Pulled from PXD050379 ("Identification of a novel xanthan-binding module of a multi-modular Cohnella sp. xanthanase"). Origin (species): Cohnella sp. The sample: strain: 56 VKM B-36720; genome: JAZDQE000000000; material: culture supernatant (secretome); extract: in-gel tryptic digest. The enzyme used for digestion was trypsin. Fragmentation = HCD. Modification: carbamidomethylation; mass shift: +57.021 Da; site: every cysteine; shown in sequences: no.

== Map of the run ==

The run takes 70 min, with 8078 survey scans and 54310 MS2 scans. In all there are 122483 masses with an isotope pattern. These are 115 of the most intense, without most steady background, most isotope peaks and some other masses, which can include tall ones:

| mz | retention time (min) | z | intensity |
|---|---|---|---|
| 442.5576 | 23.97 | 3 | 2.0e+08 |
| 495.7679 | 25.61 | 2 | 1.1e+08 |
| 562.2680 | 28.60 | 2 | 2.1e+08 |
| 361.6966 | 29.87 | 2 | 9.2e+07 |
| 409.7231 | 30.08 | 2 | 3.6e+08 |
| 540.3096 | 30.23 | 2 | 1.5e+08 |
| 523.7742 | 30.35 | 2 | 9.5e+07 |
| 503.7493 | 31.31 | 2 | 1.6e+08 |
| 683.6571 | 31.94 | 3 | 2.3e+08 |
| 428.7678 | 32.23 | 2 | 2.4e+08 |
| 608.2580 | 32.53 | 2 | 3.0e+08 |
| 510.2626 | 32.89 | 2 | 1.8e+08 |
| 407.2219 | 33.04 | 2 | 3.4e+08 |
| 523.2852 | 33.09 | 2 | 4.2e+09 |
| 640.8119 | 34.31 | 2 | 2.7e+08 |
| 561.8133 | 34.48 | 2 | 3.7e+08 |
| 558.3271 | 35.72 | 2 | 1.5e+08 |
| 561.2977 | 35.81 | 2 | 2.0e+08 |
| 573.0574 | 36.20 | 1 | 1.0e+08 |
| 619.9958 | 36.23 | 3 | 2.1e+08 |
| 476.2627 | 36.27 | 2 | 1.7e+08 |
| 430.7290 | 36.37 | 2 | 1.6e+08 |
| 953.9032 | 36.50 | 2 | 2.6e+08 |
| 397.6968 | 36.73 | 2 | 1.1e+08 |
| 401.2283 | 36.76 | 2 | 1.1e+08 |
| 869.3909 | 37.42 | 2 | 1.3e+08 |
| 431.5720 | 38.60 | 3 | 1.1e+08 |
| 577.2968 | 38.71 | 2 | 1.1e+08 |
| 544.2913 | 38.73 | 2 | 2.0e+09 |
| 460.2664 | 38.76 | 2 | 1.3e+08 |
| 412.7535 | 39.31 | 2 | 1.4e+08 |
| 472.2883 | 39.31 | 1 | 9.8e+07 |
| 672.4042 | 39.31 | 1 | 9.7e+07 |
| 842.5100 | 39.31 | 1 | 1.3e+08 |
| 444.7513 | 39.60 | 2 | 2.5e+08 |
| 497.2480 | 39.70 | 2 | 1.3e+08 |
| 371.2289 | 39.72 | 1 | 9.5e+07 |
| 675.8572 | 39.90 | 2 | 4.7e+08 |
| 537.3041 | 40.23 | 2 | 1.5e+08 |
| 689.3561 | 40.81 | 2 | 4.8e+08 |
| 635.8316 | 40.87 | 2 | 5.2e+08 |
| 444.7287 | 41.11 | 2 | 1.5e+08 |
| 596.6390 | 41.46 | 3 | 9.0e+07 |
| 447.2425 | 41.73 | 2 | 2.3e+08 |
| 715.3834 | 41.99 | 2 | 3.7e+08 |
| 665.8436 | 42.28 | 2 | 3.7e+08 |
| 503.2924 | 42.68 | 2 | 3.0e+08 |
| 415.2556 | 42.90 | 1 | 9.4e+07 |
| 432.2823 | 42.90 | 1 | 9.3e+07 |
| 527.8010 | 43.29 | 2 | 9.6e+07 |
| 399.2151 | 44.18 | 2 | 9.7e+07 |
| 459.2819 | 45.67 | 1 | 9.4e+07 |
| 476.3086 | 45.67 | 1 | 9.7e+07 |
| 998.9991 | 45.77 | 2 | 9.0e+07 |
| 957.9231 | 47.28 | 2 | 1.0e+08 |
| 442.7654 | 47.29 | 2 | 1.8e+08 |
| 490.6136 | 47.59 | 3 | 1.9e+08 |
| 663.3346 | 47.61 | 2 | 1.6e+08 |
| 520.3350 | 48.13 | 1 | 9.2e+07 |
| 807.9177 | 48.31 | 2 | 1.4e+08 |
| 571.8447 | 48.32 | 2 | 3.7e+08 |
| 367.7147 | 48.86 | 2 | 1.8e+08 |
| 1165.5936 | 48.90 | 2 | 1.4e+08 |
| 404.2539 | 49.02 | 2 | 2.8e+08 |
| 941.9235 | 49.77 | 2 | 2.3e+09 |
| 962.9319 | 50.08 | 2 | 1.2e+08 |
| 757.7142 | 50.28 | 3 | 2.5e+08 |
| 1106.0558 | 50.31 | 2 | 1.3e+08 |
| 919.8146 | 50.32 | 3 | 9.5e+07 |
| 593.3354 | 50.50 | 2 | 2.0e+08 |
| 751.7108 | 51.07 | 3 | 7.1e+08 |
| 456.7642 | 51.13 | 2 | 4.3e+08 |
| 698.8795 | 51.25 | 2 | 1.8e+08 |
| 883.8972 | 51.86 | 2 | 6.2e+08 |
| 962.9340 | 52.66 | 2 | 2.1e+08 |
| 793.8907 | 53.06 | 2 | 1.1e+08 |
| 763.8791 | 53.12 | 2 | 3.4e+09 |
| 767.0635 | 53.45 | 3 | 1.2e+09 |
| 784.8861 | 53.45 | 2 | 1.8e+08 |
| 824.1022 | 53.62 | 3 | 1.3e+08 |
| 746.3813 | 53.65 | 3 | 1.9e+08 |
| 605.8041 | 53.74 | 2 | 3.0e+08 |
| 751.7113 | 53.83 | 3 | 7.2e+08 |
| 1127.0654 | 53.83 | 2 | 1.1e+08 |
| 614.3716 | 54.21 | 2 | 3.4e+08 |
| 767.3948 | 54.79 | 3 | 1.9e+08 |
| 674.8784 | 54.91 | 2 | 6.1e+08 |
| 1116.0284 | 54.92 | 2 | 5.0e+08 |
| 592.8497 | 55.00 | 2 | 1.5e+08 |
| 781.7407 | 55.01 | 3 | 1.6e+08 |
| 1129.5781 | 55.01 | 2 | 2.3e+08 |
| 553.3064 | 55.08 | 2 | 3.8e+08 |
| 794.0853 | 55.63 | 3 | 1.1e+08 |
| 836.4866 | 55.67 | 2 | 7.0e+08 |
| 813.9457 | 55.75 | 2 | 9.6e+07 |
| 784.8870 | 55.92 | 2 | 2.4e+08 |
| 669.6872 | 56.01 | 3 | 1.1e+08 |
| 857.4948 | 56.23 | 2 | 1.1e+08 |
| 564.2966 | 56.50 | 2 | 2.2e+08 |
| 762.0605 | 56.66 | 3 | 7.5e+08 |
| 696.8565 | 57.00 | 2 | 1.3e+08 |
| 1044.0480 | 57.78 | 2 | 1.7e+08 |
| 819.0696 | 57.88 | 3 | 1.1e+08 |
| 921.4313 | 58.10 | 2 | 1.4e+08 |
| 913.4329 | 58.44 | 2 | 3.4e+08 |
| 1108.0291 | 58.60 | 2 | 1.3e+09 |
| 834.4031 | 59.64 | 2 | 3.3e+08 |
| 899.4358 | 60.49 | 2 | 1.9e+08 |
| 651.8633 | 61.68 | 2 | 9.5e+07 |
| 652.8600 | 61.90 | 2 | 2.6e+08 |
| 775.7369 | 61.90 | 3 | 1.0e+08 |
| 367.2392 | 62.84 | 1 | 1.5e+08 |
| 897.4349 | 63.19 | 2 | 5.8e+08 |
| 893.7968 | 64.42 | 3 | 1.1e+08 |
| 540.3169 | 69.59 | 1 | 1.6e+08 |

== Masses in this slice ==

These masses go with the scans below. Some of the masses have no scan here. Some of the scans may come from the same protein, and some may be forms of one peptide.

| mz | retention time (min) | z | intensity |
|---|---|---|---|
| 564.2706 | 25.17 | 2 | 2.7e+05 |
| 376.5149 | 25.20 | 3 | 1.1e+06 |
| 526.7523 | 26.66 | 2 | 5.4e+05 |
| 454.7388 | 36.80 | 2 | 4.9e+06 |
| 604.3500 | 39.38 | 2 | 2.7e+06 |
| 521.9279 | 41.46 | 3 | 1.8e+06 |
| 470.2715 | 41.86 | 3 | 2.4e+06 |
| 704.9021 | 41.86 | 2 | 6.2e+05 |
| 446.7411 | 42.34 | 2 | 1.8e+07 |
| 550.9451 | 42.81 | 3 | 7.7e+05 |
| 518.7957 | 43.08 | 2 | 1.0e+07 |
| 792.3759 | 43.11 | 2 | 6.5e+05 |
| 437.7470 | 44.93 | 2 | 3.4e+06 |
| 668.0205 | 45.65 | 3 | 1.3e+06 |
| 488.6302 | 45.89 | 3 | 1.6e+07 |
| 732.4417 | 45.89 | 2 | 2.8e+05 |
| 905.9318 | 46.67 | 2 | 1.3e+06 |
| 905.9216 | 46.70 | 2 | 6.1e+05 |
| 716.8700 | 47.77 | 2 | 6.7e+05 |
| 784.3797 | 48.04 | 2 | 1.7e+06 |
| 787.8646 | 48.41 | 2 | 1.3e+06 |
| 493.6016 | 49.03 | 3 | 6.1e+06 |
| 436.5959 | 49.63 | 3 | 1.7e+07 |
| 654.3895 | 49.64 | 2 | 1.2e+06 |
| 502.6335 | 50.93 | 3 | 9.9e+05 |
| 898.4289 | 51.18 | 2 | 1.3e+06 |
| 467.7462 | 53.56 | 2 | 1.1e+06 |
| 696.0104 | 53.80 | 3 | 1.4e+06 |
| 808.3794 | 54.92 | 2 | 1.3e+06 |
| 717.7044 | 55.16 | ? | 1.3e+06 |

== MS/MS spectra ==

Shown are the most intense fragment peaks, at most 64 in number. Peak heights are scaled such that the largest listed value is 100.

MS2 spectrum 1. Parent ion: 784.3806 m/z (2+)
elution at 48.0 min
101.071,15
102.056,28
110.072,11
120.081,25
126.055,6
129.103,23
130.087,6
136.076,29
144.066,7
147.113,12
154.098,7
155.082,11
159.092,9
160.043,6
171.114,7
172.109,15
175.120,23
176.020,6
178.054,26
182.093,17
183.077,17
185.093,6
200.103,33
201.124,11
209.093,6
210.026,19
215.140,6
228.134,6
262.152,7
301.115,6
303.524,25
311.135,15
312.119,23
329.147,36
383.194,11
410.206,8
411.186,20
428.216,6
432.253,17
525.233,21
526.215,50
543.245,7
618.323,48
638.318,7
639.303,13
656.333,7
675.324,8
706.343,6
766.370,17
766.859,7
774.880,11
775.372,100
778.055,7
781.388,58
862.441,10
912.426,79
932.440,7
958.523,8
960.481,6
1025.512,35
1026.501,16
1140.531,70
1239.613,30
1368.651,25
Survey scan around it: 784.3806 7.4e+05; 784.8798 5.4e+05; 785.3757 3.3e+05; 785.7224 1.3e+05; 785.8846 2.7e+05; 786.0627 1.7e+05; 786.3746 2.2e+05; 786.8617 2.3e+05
ID: QAEVDIMYGEGISR
ID confidence: 99%
Assigned peaks: 101.071 (a1), 102.056 (immonium E), 136.076 (immonium Y), 171.114 (internal-GI), 172.109 (a2), 175.120 (y1), 182.093 (b2-H2O), 183.077 (b2-NH3), 200.103 (b2), 201.124 (internal-IS), 262.152 (y2), 311.135 (b3-H2O), 312.119 (b3-NH3), 329.147 (b3), 410.206 (b4-H2O), 411.186 (b4-NH3), 428.216 (b4), 432.253 (y4), 525.233 (b5-H2O), 526.215 (b5-NH3), 543.245 (b5), 618.323 (y6), 638.318 (b6-H2O), 639.303 (b6-NH3), 656.333 (b6), 775.372 (p-H2O^2), 781.388 (y7), 912.426 (y8), 1025.512 (y9), 1140.531 (y10), 1239.613 (y11), 1368.651 (y12)

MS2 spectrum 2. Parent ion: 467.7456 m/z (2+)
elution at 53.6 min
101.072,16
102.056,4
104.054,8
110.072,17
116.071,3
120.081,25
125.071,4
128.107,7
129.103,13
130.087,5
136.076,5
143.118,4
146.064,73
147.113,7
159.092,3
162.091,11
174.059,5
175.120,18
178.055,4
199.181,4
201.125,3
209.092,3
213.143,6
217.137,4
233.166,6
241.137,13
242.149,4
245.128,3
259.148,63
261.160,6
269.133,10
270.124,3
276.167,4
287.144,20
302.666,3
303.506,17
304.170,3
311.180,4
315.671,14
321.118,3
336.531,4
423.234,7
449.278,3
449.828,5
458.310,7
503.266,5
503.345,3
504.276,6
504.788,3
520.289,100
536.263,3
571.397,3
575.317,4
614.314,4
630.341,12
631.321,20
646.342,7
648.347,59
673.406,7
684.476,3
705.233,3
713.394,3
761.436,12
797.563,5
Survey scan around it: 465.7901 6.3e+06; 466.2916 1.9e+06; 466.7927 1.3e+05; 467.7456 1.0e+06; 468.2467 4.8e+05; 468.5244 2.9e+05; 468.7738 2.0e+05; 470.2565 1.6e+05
ID: [Acetyl]-MIQPFTR
ID confidence: 99%
Assigned peaks: 101.072 (immonium Q), 104.054 (immonium M), 120.081 (immonium F), 146.064 (a1), 174.059 (b1), 175.120 (y1), 242.149 (internal-IQ), 245.128 (internal-PF), 259.148 (a2), 269.133 (b2-H2O), 276.167 (y2), 287.144 (b2), 315.671 (y5-H2O^2), 423.234 (y3), 503.266 (y4-NH3), 520.289 (y4), 630.341 (y5-H2O), 631.321 (y5-NH3), 648.347 (y5), 761.436 (y6)
Apparently also in the isolation window: LGHNNIGTEHILLGLIR [z=4] - 458.310 (y4), 571.397 (y5), 684.476 (y6), 797.563 (y7)

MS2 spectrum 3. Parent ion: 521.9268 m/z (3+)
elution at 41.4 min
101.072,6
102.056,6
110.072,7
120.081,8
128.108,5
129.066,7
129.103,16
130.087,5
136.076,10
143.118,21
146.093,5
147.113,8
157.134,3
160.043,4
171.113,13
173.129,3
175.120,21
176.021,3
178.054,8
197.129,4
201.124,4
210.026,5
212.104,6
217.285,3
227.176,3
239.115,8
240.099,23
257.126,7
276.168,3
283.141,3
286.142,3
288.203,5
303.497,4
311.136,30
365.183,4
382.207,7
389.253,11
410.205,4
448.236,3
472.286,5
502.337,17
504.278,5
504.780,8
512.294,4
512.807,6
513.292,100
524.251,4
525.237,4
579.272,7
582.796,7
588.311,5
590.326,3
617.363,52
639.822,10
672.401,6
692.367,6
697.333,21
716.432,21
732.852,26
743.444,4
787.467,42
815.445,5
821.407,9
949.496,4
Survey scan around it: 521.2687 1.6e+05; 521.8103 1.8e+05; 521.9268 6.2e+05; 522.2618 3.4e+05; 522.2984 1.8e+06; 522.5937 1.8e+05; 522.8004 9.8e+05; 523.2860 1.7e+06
ID: VADNSGAKELMCIR
ID confidence: 99%
Assigned peaks: 102.056 (immonium E), 143.118 (a2), 171.113 (b2), 175.120 (y1), 286.142 (b3), 288.203 (y2), 448.236 (y3), 579.272 (y4), 582.796 (y10^2), 639.822 (y11^2), 692.367 (y5), 697.333 (y12^2), 732.852 (y13^2), 821.407 (y6), 949.496 (y7)
Apparently also in the isolation window: QQAVDITIR [z=2] - 257.126 (b2), 389.253 (y3), 502.337 (y4), 617.363 (y5), 716.432 (y6), 787.467 (y7)

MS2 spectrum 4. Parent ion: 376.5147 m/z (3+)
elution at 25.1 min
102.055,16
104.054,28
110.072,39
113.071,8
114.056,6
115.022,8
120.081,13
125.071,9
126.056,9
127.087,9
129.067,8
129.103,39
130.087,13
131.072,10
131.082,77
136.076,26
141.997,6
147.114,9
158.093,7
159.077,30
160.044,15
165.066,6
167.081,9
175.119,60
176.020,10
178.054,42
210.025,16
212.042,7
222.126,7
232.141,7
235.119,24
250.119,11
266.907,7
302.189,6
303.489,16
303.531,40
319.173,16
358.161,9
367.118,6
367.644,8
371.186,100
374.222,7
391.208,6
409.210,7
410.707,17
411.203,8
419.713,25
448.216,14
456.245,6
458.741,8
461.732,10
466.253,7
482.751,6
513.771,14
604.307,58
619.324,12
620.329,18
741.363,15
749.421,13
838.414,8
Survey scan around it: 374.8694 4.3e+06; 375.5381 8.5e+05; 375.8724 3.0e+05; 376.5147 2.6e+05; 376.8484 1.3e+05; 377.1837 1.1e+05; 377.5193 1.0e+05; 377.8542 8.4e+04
ID: SAMPHGVASDR
ID confidence: 99%
Assigned peaks: 104.054 (immonium M), 110.072 (immonium H), 131.082 (a2), 158.093 (y1-NH3), 159.077 (b2), 175.119 (y1), 235.119 (internal-PH), 371.186 (y7^2), 391.208 (internal-PHGV), 410.707 (y8-H2O^2), 411.203 (y8-NH3^2), 419.713 (y8^2), 448.216 (y4), 604.307 (y6), 741.363 (y7), 838.414 (y8)

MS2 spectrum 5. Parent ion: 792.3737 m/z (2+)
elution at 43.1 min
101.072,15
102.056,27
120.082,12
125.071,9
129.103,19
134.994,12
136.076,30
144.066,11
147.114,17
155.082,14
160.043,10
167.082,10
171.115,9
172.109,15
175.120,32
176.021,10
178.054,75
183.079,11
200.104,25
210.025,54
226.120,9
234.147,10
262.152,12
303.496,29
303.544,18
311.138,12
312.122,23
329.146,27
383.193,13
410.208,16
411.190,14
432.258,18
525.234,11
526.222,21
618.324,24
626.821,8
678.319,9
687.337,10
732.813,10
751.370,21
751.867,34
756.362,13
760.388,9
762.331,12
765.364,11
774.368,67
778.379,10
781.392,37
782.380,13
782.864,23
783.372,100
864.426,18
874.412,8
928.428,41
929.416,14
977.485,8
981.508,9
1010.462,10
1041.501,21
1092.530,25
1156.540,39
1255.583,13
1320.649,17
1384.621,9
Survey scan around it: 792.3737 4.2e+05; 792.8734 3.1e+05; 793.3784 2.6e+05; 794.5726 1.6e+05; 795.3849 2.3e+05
Compared with scan 1, the neutral mass is about 15.99 Da heavier. The peaks in common include scan 1's b2, b3, y1, y2, y4, y6 and y7. Shifted by that mass: that scan's y8 to 928.428, y9 to 1041.501, y10 to 1156.540, y11 to 1255.583, y12 to 1384.621.
ID: QAEVDIM[Oxidation]YGEGISR
ID confidence: 99%
Assigned peaks: 101.072 (a1), 102.056 (immonium E), 136.076 (immonium Y), 171.115 (internal-GI), 172.109 (a2), 175.120 (y1), 183.079 (b2-NH3), 200.104 (b2), 262.152 (y2), 311.138 (b3-H2O), 312.122 (b3-NH3), 329.146 (b3), 410.208 (b4-H2O), 411.190 (b4-NH3), 432.258 (y4), 525.234 (b5-H2O), 526.222 (b5-NH3), 618.324 (y6), 781.392 (y7), 783.372 (p-H2O^2), 864.426 (y8-CH4SO), 928.428 (y8), 1041.501 (y9), 1092.530 (y10-CH4SO), 1156.540 (y10), 1255.583 (y11), 1320.649 (y12-CH4SO), 1384.621 (y12)

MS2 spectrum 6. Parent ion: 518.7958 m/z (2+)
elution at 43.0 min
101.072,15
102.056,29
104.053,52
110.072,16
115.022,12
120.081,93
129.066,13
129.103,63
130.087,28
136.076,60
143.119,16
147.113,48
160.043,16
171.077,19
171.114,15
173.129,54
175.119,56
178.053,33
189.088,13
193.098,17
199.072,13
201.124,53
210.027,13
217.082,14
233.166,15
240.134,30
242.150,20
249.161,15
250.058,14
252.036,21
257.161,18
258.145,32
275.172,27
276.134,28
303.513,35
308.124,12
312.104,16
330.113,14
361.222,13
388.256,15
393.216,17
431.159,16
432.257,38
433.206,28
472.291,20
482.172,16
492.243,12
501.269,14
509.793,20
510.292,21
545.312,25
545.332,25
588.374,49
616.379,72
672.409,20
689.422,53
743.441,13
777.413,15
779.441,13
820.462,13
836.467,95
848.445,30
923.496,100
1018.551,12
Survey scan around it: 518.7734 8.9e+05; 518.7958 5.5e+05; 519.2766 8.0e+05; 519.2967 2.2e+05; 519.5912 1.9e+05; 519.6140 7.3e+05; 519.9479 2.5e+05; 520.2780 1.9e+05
ID: ISGYALASVR
ID confidence: 99%
Assigned peaks: 136.076 (immonium Y), 173.129 (a2), 175.119 (y1), 201.124 (b2), 240.134 (b3-H2O), 257.161 (y2-NH3), 258.145 (b3), 308.124 (internal-SGY), 361.222 (y3), 432.257 (y4), 492.243 (b5), 509.793 (p-H2O^2), 510.292 (p-H2O^2 iso1), 616.379 (y6), 779.441 (y7), 836.467 (y8), 923.496 (y9)

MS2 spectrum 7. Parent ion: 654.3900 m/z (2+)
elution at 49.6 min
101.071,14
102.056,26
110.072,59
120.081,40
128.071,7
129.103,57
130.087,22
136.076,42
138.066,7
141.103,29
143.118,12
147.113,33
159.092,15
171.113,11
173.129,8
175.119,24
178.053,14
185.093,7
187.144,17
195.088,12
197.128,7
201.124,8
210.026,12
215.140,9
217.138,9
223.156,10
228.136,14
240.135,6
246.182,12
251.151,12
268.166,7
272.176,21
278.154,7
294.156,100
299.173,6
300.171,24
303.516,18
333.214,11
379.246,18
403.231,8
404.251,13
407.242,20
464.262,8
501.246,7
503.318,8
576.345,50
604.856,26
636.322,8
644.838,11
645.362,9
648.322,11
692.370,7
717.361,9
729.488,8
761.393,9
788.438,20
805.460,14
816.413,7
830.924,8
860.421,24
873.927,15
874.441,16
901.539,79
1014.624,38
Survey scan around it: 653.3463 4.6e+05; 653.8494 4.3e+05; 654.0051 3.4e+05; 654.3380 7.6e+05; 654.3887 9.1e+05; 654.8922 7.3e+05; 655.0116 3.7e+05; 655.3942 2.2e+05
ID: VGHIGDLIVASVK
ID confidence: 99%
Assigned peaks: 110.072 (immonium H), 129.103 (a2), 130.087 (y1-NH3), 143.118 (internal-IG-CO), 147.113 (y1), 171.113 (internal-IG), 195.088 (internal-GH), 223.156 (internal-HI-CO), 246.182 (y2), 251.151 (internal-HI), 294.156 (b3), 333.214 (y3), 379.246 (a4), 403.231 (b8^2), 404.251 (y4), 407.242 (b4), 464.262 (b5), 503.318 (y5), 576.345 (y11^2), 604.856 (y12^2), 692.370 (b7), 729.488 (y7), 805.460 (b8), 901.539 (y9), 1014.624 (y10)

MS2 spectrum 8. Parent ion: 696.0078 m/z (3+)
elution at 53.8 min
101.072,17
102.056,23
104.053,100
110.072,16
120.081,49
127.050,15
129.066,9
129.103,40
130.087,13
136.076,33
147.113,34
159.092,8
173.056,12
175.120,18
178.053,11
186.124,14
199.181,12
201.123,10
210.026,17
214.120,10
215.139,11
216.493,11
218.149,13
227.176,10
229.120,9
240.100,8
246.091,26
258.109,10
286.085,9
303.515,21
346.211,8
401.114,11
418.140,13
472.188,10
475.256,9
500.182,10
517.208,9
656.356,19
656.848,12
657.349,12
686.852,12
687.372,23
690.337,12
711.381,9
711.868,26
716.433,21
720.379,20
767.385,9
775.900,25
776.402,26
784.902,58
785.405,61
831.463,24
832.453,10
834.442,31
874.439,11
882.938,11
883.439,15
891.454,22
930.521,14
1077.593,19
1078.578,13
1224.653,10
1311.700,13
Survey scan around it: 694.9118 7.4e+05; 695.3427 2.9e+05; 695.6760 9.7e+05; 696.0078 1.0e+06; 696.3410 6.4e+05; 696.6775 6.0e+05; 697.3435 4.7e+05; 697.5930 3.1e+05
ID: GDMNVSQQ[Deamidated]FFVDKLEQAK via the M+1 peak
ID confidence: 45%
Runners-up: GDMNVSQ[Deamidated]QFFVDKLEQAK via the M+1 peak - 45%
Assigned peaks under the best match: 101.072 (immonium Q), 102.056 (immonium E), 104.053 (immonium M), 120.081 (immonium F), 129.103 (y1-H2O), 130.087 (y1-NH3), 147.113 (y1), 173.056 (b2), 186.124 (internal-NV-CO), 201.123 (y2-NH3), 214.120 (internal-NV), 218.149 (y2), 229.120 (y4-H2O^2), 246.091 (internal-MN), 258.109 (internal-QQ[Deamidated]), 286.085 (b3-H2O), 346.211 (y3), 401.114 (b4-NH3), 418.140 (b4), 475.256 (y4), 500.182 (b5-NH3), 517.208 (b5), 716.433 (y6), 775.900 (y13-H2O^2), 776.402 (y13-NH3^2), 784.902 (y13^2), 785.405 (y13^2 iso1), 831.463 (y7), 834.442 (y14^2), 882.938 (y15-NH3^2), 883.439 (y15-NH3^2 iso1), 891.454 (y15^2), 930.521 (y8), 1077.593 (y9), 1224.653 (y10)

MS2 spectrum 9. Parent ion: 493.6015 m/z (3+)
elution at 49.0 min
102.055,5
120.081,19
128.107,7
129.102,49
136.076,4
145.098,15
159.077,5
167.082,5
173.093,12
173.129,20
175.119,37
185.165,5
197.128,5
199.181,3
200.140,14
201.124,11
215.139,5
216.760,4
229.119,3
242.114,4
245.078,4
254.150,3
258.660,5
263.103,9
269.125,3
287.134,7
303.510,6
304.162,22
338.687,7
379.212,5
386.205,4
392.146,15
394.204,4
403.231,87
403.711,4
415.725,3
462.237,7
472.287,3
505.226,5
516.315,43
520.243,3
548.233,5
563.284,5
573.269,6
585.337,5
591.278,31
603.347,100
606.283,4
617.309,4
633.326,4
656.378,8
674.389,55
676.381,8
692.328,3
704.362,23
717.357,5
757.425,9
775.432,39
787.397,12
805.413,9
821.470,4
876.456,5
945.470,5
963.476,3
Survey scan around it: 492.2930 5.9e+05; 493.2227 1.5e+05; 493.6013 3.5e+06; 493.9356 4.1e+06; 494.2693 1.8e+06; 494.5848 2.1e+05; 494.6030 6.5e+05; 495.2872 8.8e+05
ID: YADQLLTASGAVAAK
ID confidence: 45%
Runners-up: YADQLLATSGAVAAK - 25%
The peaks leave doubt about the order of one residue pair.
Assigned peaks under the best match: 129.102 (y1-H2O), 136.076 (immonium Y), 145.098 (y3^2), 159.077 (internal-AS), 173.093 (internal-TA), 197.128 (internal-LT-H2O), 200.140 (y2-H2O), 201.124 (y2-NH3), 215.139 (internal-LT), 258.660 (y6^2), 287.134 (internal-ASGA), 379.212 (y9-H2O^2), 516.315 (y6), 563.284 (a5), 573.269 (b5-H2O), 585.337 (y7-H2O), 591.278 (b5), 603.347 (y7), 656.378 (y8-H2O), 674.389 (y8), 704.362 (b6), 757.425 (y9-H2O), 775.432 (y9), 787.397 (b7-H2O), 805.413 (b7), 876.456 (b8), 945.470 (b9-H2O), 963.476 (b9)

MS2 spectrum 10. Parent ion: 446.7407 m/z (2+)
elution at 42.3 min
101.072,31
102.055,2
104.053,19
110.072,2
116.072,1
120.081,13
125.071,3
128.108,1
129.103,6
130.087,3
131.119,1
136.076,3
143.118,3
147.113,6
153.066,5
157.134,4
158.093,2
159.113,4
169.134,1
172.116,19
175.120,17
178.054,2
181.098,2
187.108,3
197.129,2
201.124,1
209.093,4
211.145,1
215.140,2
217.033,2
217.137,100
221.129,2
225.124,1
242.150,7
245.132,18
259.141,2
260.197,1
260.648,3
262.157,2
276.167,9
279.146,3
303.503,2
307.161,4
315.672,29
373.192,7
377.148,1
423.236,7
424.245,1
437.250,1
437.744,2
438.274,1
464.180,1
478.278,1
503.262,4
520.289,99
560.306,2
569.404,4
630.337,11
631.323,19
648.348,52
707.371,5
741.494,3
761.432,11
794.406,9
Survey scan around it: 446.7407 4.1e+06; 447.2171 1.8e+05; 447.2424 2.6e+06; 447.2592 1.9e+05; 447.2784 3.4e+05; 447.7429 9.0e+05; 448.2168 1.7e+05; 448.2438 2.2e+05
Against scan 2, this peptide measures about 42.01 Da lighter. The peaks in common include scan 2's y1, y2, y3, y4, y5 and y6. Shifted by that mass: that scan's b2 to 245.132.
ID: MIQPFTR
ID confidence: 99%
Assigned peaks: 101.072 (immonium Q), 104.053 (immonium M), 120.081 (immonium F), 158.093 (y1-NH3), 175.120 (y1), 217.137 (a2), 242.150 (internal-IQ), 245.132 (b2), 259.141 (y2-NH3), 260.648 (y4^2), 276.167 (y2), 315.672 (y5-H2O^2), 373.192 (b3), 423.236 (y3), 503.262 (y4-NH3), 520.289 (y4), 630.337 (y5-H2O), 631.323 (y5-NH3), 648.348 (y5), 761.432 (y6)

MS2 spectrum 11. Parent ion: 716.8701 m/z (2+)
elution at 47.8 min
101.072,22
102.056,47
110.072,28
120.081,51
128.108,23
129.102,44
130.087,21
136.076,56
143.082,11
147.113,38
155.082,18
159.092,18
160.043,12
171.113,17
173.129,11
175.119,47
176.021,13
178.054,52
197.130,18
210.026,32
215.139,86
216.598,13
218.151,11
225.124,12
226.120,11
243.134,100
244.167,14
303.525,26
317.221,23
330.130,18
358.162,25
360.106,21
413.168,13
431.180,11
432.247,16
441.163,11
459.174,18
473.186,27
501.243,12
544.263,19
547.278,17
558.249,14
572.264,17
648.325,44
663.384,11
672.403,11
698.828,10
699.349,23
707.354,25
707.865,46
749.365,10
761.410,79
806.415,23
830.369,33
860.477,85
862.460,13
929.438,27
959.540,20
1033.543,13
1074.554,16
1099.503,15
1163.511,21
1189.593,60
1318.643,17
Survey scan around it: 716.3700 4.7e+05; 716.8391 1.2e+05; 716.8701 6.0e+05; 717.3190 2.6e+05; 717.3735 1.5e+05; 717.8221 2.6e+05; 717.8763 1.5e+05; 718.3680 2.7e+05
ID: IEDDVVLTDDGIK via the M+1 peak
ID confidence: 99%
Assigned peaks: 102.056 (immonium E), 129.102 (y1-H2O), 130.087 (y1-NH3), 147.113 (y1), 171.113 (internal-GI), 215.139 (a2), 225.124 (b2-H2O), 243.134 (b2), 317.221 (y3), 330.130 (internal-DDV), 358.162 (b3), 360.106 (internal-EDD), 432.247 (y4), 459.174 (internal-EDDV), 473.186 (b4), 544.263 (a5), 547.278 (y5), 572.264 (b5), 648.325 (y6), 707.354 (p-H2O^2), 707.865 (p-NH3^2), 761.410 (y7), 860.477 (y8), 959.540 (y9), 1074.554 (y10), 1189.593 (y11), 1318.643 (y12)

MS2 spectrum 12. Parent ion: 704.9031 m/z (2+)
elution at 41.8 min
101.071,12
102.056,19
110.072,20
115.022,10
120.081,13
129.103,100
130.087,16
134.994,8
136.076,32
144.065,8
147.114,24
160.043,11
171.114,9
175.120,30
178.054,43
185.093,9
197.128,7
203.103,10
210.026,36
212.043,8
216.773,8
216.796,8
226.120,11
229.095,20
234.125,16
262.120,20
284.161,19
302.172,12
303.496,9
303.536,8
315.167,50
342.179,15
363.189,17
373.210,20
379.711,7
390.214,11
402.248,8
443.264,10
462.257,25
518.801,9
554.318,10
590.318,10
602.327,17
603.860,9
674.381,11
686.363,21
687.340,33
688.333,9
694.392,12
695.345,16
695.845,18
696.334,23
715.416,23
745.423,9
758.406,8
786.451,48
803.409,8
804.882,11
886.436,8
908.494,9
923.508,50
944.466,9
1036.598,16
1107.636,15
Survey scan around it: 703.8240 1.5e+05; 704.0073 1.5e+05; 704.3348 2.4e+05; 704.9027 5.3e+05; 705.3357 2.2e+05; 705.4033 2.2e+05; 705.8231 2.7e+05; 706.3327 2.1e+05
ID: TTVALHAIAEVQR
ID confidence: 99%
Assigned peaks: 101.071 (immonium Q), 102.056 (immonium E), 110.072 (immonium H), 175.120 (y1), 185.093 (b2-H2O), 203.103 (b2), 284.161 (b3-H2O), 302.172 (b3), 373.210 (b4), 402.248 (y3), 462.257 (y8^2), 518.801 (y9^2), 554.318 (y10^2), 602.327 (y5), 603.860 (y11^2), 694.392 (b7), 715.416 (y6), 786.451 (y7), 923.508 (y8), 1036.598 (y9), 1107.636 (y10)

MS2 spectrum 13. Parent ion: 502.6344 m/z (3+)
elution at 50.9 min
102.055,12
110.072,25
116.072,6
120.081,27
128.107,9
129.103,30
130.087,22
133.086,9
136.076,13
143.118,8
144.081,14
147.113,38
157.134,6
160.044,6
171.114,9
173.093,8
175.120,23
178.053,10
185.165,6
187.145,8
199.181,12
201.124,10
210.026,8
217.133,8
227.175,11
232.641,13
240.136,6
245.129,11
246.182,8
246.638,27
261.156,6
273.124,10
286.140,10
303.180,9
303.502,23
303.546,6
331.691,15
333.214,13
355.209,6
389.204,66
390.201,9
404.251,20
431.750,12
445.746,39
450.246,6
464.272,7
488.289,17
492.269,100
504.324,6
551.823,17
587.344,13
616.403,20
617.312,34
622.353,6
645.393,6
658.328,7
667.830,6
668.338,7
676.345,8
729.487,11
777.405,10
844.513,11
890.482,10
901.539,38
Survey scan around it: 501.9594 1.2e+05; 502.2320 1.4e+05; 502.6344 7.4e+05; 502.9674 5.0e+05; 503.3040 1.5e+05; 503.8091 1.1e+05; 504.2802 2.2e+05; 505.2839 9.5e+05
Relative to scan 7, the neutral mass is about 198.12 Da heavier. Shared peaks include scan 7's y1, y2, y3, y4, y7 and y9. Moved by the same mass: scan 7's b3 to 492.269 (b4 here), b7 to 890.482 (b8 here).
ID: [Acetyl]-RVGHIGDLIVASVK
ID confidence: 80%
Assigned peaks: 110.072 (immonium H), 129.103 (y1-H2O), 130.087 (y1-NH3), 143.118 (internal-IG-CO), 147.113 (y1), 171.114 (internal-IG), 199.181 (internal-LI-CO), 227.175 (internal-LI), 246.182 (y2), 246.638 (b4^2), 286.140 (internal-IGD), 303.180 (b5^2), 331.691 (b6^2), 333.214 (y3), 355.209 (b3), 389.204 (b7^2), 404.251 (y4), 445.746 (b8^2), 464.272 (a4), 492.269 (b4), 551.823 (b10^2), 587.344 (b11^2), 616.403 (y6), 729.487 (y7), 777.405 (b7), 844.513 (y8), 890.482 (b8), 901.539 (y9)

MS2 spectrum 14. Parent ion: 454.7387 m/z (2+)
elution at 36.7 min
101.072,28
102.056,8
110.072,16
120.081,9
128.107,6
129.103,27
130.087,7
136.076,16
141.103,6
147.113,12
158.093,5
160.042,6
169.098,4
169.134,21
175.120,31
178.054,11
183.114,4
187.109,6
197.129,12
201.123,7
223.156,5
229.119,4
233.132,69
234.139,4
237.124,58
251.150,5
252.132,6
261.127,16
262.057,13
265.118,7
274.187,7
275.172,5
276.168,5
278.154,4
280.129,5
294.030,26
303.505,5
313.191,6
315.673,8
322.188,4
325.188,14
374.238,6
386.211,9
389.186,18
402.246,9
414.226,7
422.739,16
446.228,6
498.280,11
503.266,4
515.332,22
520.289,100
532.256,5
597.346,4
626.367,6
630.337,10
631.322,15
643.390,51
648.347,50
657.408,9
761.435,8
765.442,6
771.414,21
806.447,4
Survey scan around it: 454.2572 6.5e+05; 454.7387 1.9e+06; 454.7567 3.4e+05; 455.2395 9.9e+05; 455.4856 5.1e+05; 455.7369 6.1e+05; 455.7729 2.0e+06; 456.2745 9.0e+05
Against scan 10, the neutral mass is about 16.00 Da heavier. Shared peaks include that scan's y1, y2, y4, y5 and y6. Shifted by that mass: scan 10's b2 to 261.127, b3 to 389.186.
ID: M[Oxidation]IQPFTR
ID confidence: 99%
Assigned peaks: 101.072 (immonium Q), 120.081 (immonium F), 158.093 (y1-NH3), 175.120 (y1), 197.129 (b2-CH4SO), 233.132 (a2), 252.132 (y4-NH3^2), 261.127 (b2), 276.168 (y2), 315.673 (y5-H2O^2), 325.188 (b3-CH4SO), 389.186 (b3), 422.739 (p-CH4SO^2), 446.228 (p-NH3^2), 503.266 (y4-NH3), 520.289 (y4), 630.337 (y5-H2O), 631.322 (y5-NH3), 648.347 (y5), 761.435 (y6)

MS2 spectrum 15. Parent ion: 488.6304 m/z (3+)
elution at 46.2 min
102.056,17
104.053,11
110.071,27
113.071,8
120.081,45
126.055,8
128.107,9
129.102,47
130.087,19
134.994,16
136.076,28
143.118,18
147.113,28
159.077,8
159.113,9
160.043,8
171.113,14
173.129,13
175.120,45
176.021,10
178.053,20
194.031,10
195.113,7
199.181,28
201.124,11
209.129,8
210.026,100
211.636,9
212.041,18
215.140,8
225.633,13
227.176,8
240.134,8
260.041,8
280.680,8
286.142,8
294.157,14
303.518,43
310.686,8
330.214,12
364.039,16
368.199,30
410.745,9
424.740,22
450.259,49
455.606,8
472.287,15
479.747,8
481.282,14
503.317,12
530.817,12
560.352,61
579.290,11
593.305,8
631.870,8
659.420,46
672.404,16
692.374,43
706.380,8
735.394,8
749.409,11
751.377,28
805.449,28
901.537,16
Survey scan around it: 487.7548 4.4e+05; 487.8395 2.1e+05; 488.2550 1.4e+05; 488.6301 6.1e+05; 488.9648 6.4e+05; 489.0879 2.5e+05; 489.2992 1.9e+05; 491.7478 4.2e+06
Compared with scan 7, this peptide measures about 156.10 Da heavier. The peaks in common include that scan's y1, y5 and y9. Moved by the same mass, divided by the ion's charge: that scan's b3 to 450.259 (b4 here), b8^2 to 481.282 (b9^2 here).
ID: RVGHIGDLIVASVK
ID confidence: 99%
Assigned peaks: 110.071 (immonium H), 120.081 (b2-NH3^2), 129.102 (y1-H2O), 130.087 (y1-NH3), 147.113 (y1), 225.633 (b4^2), 286.142 (internal-IGD), 294.157 (internal-VGH), 310.686 (b6^2), 368.199 (b7^2), 424.740 (b8^2), 450.259 (b4), 481.282 (b9^2), 503.317 (y5), 530.817 (b10^2), 735.394 (b7), 901.537 (y9)

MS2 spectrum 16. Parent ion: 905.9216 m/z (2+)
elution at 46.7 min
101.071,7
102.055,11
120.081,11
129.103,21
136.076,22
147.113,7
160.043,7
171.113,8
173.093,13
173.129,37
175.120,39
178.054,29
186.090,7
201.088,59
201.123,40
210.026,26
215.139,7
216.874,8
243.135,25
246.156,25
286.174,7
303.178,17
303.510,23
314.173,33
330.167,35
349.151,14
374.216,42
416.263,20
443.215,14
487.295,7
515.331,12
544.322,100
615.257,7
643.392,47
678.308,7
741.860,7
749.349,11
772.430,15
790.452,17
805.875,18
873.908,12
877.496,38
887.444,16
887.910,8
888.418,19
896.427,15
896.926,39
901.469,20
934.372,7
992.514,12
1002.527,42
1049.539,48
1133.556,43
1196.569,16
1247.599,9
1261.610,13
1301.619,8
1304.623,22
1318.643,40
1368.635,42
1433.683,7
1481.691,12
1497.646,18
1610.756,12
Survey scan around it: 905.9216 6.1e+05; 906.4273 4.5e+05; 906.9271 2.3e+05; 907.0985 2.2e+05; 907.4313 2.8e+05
ID: AEIEGDM[Oxidation]GDSFVGLQAR
ID confidence: 99%
Assigned peaks: 101.071 (immonium Q), 102.055 (immonium E), 120.081 (immonium F), 171.113 (internal-GL), 173.093 (a2), 175.120 (y1), 201.088 (b2), 215.139 (internal-EI-CO), 243.135 (internal-EI), 246.156 (y2), 286.174 (a3), 314.173 (b3), 374.216 (y3), 443.215 (b4), 487.295 (y4), 544.322 (y5), 615.257 (b6), 643.392 (y6), 749.349 (y14^2), 790.452 (y7), 805.875 (y15^2), 877.496 (y8), 896.926 (p-H2O^2), 992.514 (y9), 1049.539 (y10), 1196.569 (y11), 1247.599 (y12-CH4SO), 1304.623 (y13-CH4SO), 1368.635 (y13), 1497.646 (y14), 1610.756 (y15)

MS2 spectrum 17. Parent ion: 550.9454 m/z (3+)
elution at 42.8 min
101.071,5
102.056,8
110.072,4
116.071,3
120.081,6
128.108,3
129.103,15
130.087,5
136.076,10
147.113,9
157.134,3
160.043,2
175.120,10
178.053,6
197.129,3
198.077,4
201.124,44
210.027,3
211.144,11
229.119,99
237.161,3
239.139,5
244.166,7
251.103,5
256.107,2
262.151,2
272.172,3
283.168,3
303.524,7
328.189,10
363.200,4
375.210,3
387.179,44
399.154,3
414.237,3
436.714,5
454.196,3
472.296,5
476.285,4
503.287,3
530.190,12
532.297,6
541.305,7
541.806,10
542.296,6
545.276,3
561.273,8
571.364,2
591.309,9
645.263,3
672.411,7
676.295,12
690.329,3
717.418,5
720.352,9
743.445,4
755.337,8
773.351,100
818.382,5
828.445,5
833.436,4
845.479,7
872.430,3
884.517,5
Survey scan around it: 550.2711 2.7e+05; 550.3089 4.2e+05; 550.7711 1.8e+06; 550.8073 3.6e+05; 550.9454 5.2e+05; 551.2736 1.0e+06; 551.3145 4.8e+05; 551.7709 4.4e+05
ID: GHPPTAEQLEDLTSR
ID confidence: 90%
Assigned peaks: 101.071 (immonium Q), 102.056 (immonium E), 110.072 (immonium H), 175.120 (y1), 262.151 (y2), 363.200 (y3), 476.285 (y4), 561.273 (b6), 591.309 (y5), 690.329 (b7), 720.352 (y6), 818.382 (b8), 833.436 (y7)

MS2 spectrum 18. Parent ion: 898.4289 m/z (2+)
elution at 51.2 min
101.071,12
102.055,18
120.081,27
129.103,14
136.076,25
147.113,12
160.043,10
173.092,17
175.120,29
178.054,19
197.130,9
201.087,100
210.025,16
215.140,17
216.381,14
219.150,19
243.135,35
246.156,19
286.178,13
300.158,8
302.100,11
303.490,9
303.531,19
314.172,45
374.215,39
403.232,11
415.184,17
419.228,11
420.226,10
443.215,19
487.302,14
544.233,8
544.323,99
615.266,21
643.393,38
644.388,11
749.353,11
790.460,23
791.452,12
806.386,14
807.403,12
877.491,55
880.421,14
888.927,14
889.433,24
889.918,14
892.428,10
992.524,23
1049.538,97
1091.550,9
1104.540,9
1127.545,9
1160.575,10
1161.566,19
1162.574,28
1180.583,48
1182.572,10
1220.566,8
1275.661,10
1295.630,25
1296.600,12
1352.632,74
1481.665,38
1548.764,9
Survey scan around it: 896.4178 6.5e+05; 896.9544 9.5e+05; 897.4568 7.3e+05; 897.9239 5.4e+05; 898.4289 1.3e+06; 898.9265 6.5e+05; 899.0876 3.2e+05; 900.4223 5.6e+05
ID: AEIEGDMGDSFVGLQAR via the M+1 peak
ID confidence: 99%
Assigned peaks: 101.071 (immonium Q), 102.055 (immonium E), 120.081 (immonium F), 173.092 (a2), 175.120 (y1), 201.087 (b2), 215.140 (internal-EI-CO), 243.135 (internal-EI), 246.156 (y2), 286.178 (a3), 300.158 (internal-IEG), 302.100 (internal-EGD), 314.172 (b3), 374.215 (y3), 415.184 (internal-IEGD), 443.215 (b4), 487.302 (y4), 544.323 (y5), 615.266 (b6), 643.393 (y6), 790.460 (y7), 877.491 (y8), 888.927 (p-H2O^2), 889.433 (p-H2O^2 iso1), 992.524 (y9), 1049.538 (y10), 1162.574 (y11-H2O), 1180.583 (y11), 1352.632 (y13), 1481.665 (y14)

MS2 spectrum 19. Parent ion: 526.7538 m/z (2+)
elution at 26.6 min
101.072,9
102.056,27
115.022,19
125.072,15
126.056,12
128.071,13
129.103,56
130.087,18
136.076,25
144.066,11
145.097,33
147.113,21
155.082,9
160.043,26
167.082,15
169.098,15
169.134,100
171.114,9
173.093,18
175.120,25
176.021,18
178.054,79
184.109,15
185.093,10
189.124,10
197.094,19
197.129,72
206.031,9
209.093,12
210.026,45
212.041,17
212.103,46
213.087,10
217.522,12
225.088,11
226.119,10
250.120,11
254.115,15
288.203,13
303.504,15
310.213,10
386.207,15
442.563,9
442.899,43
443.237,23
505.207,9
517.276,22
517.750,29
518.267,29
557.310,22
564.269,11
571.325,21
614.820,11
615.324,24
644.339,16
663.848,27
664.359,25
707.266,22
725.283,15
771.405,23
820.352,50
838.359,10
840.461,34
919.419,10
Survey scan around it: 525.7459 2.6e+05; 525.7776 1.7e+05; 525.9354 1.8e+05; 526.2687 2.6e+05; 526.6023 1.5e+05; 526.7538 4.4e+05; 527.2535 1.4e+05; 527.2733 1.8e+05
ID: no reliable match

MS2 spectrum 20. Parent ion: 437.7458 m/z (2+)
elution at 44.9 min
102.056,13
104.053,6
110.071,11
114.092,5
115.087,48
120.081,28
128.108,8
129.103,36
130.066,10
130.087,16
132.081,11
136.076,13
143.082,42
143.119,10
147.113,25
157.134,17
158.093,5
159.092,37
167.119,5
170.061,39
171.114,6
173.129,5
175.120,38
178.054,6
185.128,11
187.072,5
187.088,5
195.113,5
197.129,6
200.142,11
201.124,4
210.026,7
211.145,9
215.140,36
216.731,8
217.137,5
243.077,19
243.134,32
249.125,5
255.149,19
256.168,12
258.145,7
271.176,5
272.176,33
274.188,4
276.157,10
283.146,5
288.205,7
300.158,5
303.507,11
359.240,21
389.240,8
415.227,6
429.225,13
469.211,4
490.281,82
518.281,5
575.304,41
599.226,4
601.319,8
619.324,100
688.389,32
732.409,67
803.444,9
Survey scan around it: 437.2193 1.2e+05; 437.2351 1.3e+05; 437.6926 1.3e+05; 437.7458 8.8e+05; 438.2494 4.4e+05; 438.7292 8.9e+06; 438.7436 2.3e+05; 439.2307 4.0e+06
ID: AALEMALR
ID confidence: 99%
Assigned peaks: 102.056 (immonium E), 104.053 (immonium M), 115.087 (a2), 143.082 (b2), 157.134 (internal-AL-CO), 158.093 (y1-NH3), 175.120 (y1), 185.128 (internal-AL), 215.140 (internal-LE-CO), 243.134 (internal-LE), 256.168 (b3), 271.176 (y2-NH3), 288.205 (y2), 359.240 (y3), 490.281 (y4), 601.319 (y5-H2O), 619.324 (y5), 732.409 (y6), 803.444 (y7)

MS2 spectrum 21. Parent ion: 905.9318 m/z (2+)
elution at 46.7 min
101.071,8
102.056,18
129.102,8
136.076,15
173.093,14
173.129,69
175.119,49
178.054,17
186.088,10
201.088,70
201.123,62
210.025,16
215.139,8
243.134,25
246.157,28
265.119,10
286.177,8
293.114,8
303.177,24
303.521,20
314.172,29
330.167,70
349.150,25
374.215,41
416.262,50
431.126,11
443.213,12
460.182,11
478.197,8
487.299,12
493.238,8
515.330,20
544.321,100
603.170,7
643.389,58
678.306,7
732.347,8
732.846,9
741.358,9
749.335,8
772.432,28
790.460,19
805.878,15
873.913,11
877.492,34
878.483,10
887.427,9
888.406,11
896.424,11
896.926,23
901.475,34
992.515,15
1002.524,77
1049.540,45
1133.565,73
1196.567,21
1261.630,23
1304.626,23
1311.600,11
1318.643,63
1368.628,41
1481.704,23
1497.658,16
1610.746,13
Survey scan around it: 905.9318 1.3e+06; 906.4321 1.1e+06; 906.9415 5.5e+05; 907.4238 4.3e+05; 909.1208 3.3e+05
The same precursor as scan 16 and at about the same time. The peaks in common include scan 16's y9, y10, y11, y13, y14, y14^2, y15 and y15^2.
ID: AEIEGDM[Oxidation]GDSFVGLQAR
ID confidence: 90%
Assigned peaks: 101.071 (immonium Q), 102.056 (immonium E), 173.093 (a2), 175.119 (y1), 201.088 (b2), 215.139 (internal-EI-CO), 243.134 (internal-EI), 246.157 (y2), 286.177 (a3), 314.172 (b3), 374.215 (y3), 443.213 (b4), 487.299 (y4), 544.321 (y5), 643.389 (y6), 749.335 (y14^2), 790.460 (y7), 805.878 (y15^2), 873.913 (p-CH4SO^2), 877.492 (y8), 992.515 (y9), 1049.540 (y10), 1196.567 (y11), 1304.626 (y13-CH4SO), 1311.600 (y12), 1368.628 (y13), 1497.658 (y14), 1610.746 (y15)

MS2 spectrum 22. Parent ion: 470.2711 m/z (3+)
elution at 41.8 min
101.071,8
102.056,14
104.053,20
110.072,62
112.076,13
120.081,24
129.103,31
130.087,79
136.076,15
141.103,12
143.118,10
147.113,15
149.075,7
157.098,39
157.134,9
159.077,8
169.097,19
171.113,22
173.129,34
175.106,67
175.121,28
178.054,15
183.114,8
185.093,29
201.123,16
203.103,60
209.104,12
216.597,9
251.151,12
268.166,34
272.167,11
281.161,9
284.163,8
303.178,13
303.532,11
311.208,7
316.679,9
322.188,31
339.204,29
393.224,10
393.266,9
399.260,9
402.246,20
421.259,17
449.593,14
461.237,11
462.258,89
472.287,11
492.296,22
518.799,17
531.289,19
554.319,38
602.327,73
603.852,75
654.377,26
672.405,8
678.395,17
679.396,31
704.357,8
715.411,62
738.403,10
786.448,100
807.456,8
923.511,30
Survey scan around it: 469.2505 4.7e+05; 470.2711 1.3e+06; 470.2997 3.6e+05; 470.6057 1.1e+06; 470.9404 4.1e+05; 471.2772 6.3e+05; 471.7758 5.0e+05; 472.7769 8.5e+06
Same neutral mass as scan 12, at another charge and at about the same time. Recurring here: scan 12's y5, y6, y7, y8, y8^2, y9^2, y10^2 and y11^2.
ID: TTVALHAIAEVQR
ID confidence: 99%
Assigned peaks: 101.071 (immonium Q), 102.056 (immonium E), 110.072 (immonium H), 143.118 (internal-VA-CO), 171.113 (internal-VA), 173.129 (internal-TV-CO), 175.106 (a2), 175.121 (y1), 183.114 (internal-TV-H2O), 185.093 (b2-H2O), 201.123 (internal-TV), 203.103 (b2), 209.104 (internal-HA), 251.151 (internal-LH), 284.163 (b3-H2O), 303.178 (y2), 322.188 (internal-ALH), 393.224 (internal-ALHA), 402.246 (y3), 421.259 (internal-VALH), 462.258 (y8^2), 518.799 (y9^2), 531.289 (y4), 554.319 (y10^2), 602.327 (y5), 603.852 (y11^2), 654.377 (y12^2), 715.411 (y6), 786.448 (y7), 923.511 (y8)

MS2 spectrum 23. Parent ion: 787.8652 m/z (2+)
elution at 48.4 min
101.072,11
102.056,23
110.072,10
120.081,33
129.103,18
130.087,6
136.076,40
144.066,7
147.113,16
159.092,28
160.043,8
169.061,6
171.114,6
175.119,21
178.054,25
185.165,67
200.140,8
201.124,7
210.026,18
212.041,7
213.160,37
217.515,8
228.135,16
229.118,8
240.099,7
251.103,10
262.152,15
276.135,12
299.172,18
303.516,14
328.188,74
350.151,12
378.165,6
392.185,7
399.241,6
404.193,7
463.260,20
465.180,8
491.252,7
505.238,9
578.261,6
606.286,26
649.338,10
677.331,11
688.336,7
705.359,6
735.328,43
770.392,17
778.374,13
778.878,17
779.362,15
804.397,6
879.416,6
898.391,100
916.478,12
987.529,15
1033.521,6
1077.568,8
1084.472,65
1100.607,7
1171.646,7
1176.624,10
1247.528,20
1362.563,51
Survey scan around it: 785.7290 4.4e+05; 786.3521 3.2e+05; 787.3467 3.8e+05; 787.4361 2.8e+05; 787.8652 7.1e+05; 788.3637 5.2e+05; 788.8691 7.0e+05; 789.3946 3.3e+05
ID: VLDYWYETNESR
ID confidence: 99%
Assigned peaks: 102.056 (immonium E), 136.076 (immonium Y), 159.092 (immonium W), 175.119 (y1), 185.165 (a2), 201.124 (internal-LD-CO), 213.160 (b2), 229.118 (internal-LD), 262.152 (y2), 328.188 (b3), 350.151 (internal-YW), 392.185 (internal-LDY), 465.180 (internal-DYW), 491.252 (b4), 505.238 (y4), 578.261 (internal-LDYW), 606.286 (y5), 649.338 (a5), 677.331 (b5), 735.328 (y6), 898.391 (y7), 1084.472 (y8), 1247.528 (y9), 1362.563 (y10)

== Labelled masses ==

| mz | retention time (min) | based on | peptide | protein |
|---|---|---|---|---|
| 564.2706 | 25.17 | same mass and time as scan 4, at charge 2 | SAMPHGVASDR | Xaa-Pro peptidase family protein (A0ABT6TF18) |
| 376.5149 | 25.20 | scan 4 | SAMPHGVASDR | Xaa-Pro peptidase family protein (A0ABT6TF18) |
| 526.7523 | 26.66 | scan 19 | unassigned | - |
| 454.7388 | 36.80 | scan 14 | M[Oxidation]IQPFTR | rplN |
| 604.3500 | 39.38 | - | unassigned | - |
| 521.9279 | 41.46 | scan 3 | VADNSGAKELMCIR | rplN |
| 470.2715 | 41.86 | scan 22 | TTVALHAIAEVQR | recA |
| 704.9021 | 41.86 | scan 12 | TTVALHAIAEVQR | recA |
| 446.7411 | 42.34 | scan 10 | MIQPFTR | rplN |
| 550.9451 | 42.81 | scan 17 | GHPPTAEQLEDLTSR | cpfC |
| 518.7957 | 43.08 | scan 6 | ISGYALASVR | S-layer homology domain-containing protein (A0ABT6TTU1) |
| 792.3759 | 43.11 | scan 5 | QAEVDIM[Oxidation]YGEGISR | recA |
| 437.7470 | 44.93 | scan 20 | AALEMALR | recA |
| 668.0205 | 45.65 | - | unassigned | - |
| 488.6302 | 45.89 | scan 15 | RVGHIGDLIVASVK | rplN |
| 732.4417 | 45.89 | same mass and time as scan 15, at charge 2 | RVGHIGDLIVASVK | rplN |
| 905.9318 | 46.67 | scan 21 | AEIEGDM[Oxidation]GDSFVGLQAR | recA |
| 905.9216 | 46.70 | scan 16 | AEIEGDM[Oxidation]GDSFVGLQAR | recA |
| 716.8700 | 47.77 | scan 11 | IEDDVVLTDDGIK via the M+1 peak | Xaa-Pro peptidase family protein (A0ABT6TF18) |
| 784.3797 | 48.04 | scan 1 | QAEVDIMYGEGISR | recA |
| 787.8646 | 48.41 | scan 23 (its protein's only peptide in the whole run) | VLDYWYETNESR | Uncharacterized protein (A0ABT6TDW8) (rests on one peptide) |
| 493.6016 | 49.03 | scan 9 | YADQLLTASGAVAAK (only a guess) | - |
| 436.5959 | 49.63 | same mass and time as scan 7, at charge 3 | VGHIGDLIVASVK | rplN |
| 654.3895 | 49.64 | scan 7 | VGHIGDLIVASVK | rplN |
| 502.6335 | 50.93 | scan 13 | [Acetyl]-RVGHIGDLIVASVK (uncertain) | rplN, if the peptide is right |
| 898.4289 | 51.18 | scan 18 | AEIEGDMGDSFVGLQAR via the M+1 peak | recA |
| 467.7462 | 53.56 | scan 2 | [Acetyl]-MIQPFTR | rplN |
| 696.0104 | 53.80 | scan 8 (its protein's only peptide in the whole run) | GDMNVSQQ[Deamidated]FFVDKLEQAK via the M+1 peak (uncertain) | Uncharacterized protein (A0ABT6TDW8) (rests on one peptide) |
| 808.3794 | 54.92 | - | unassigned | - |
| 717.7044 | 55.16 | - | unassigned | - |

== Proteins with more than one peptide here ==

- Scans 1, 5, 12, 16, 18, 20, 21 and 22: 4 peptides of Protein RecA (recA, A0ABT6TJW0, Cohnella hashimotonis). These scans cover residues 6-13, 71-83, 151-167 and 255-268 of its 352 residues.
- Scans 2, 3, 7, 10, 14 and 15: 4 peptides of Large ribosomal subunit protein uL14 (rplN, A0ABT6T9S1, Cohnella hashimotonis). These scans cover residues 1-7, 10-23 and 31-44 of its 122 residues. Scan 13 may belong here too.
- Scans 4 and 11: 2 peptides of Xaa-Pro peptidase family protein (KB449_10245, A0ABT6TF18, Cohnella hashimotonis). These scans cover residues 195-205 and 334-346 of its 359 residues.
- Scans 8 and 23: 2 peptides of Uncharacterized protein (KB449_08275, A0ABT6TDW8, Cohnella hashimotonis). These scans cover residues 2-19 and 93-104 of its 108 residues.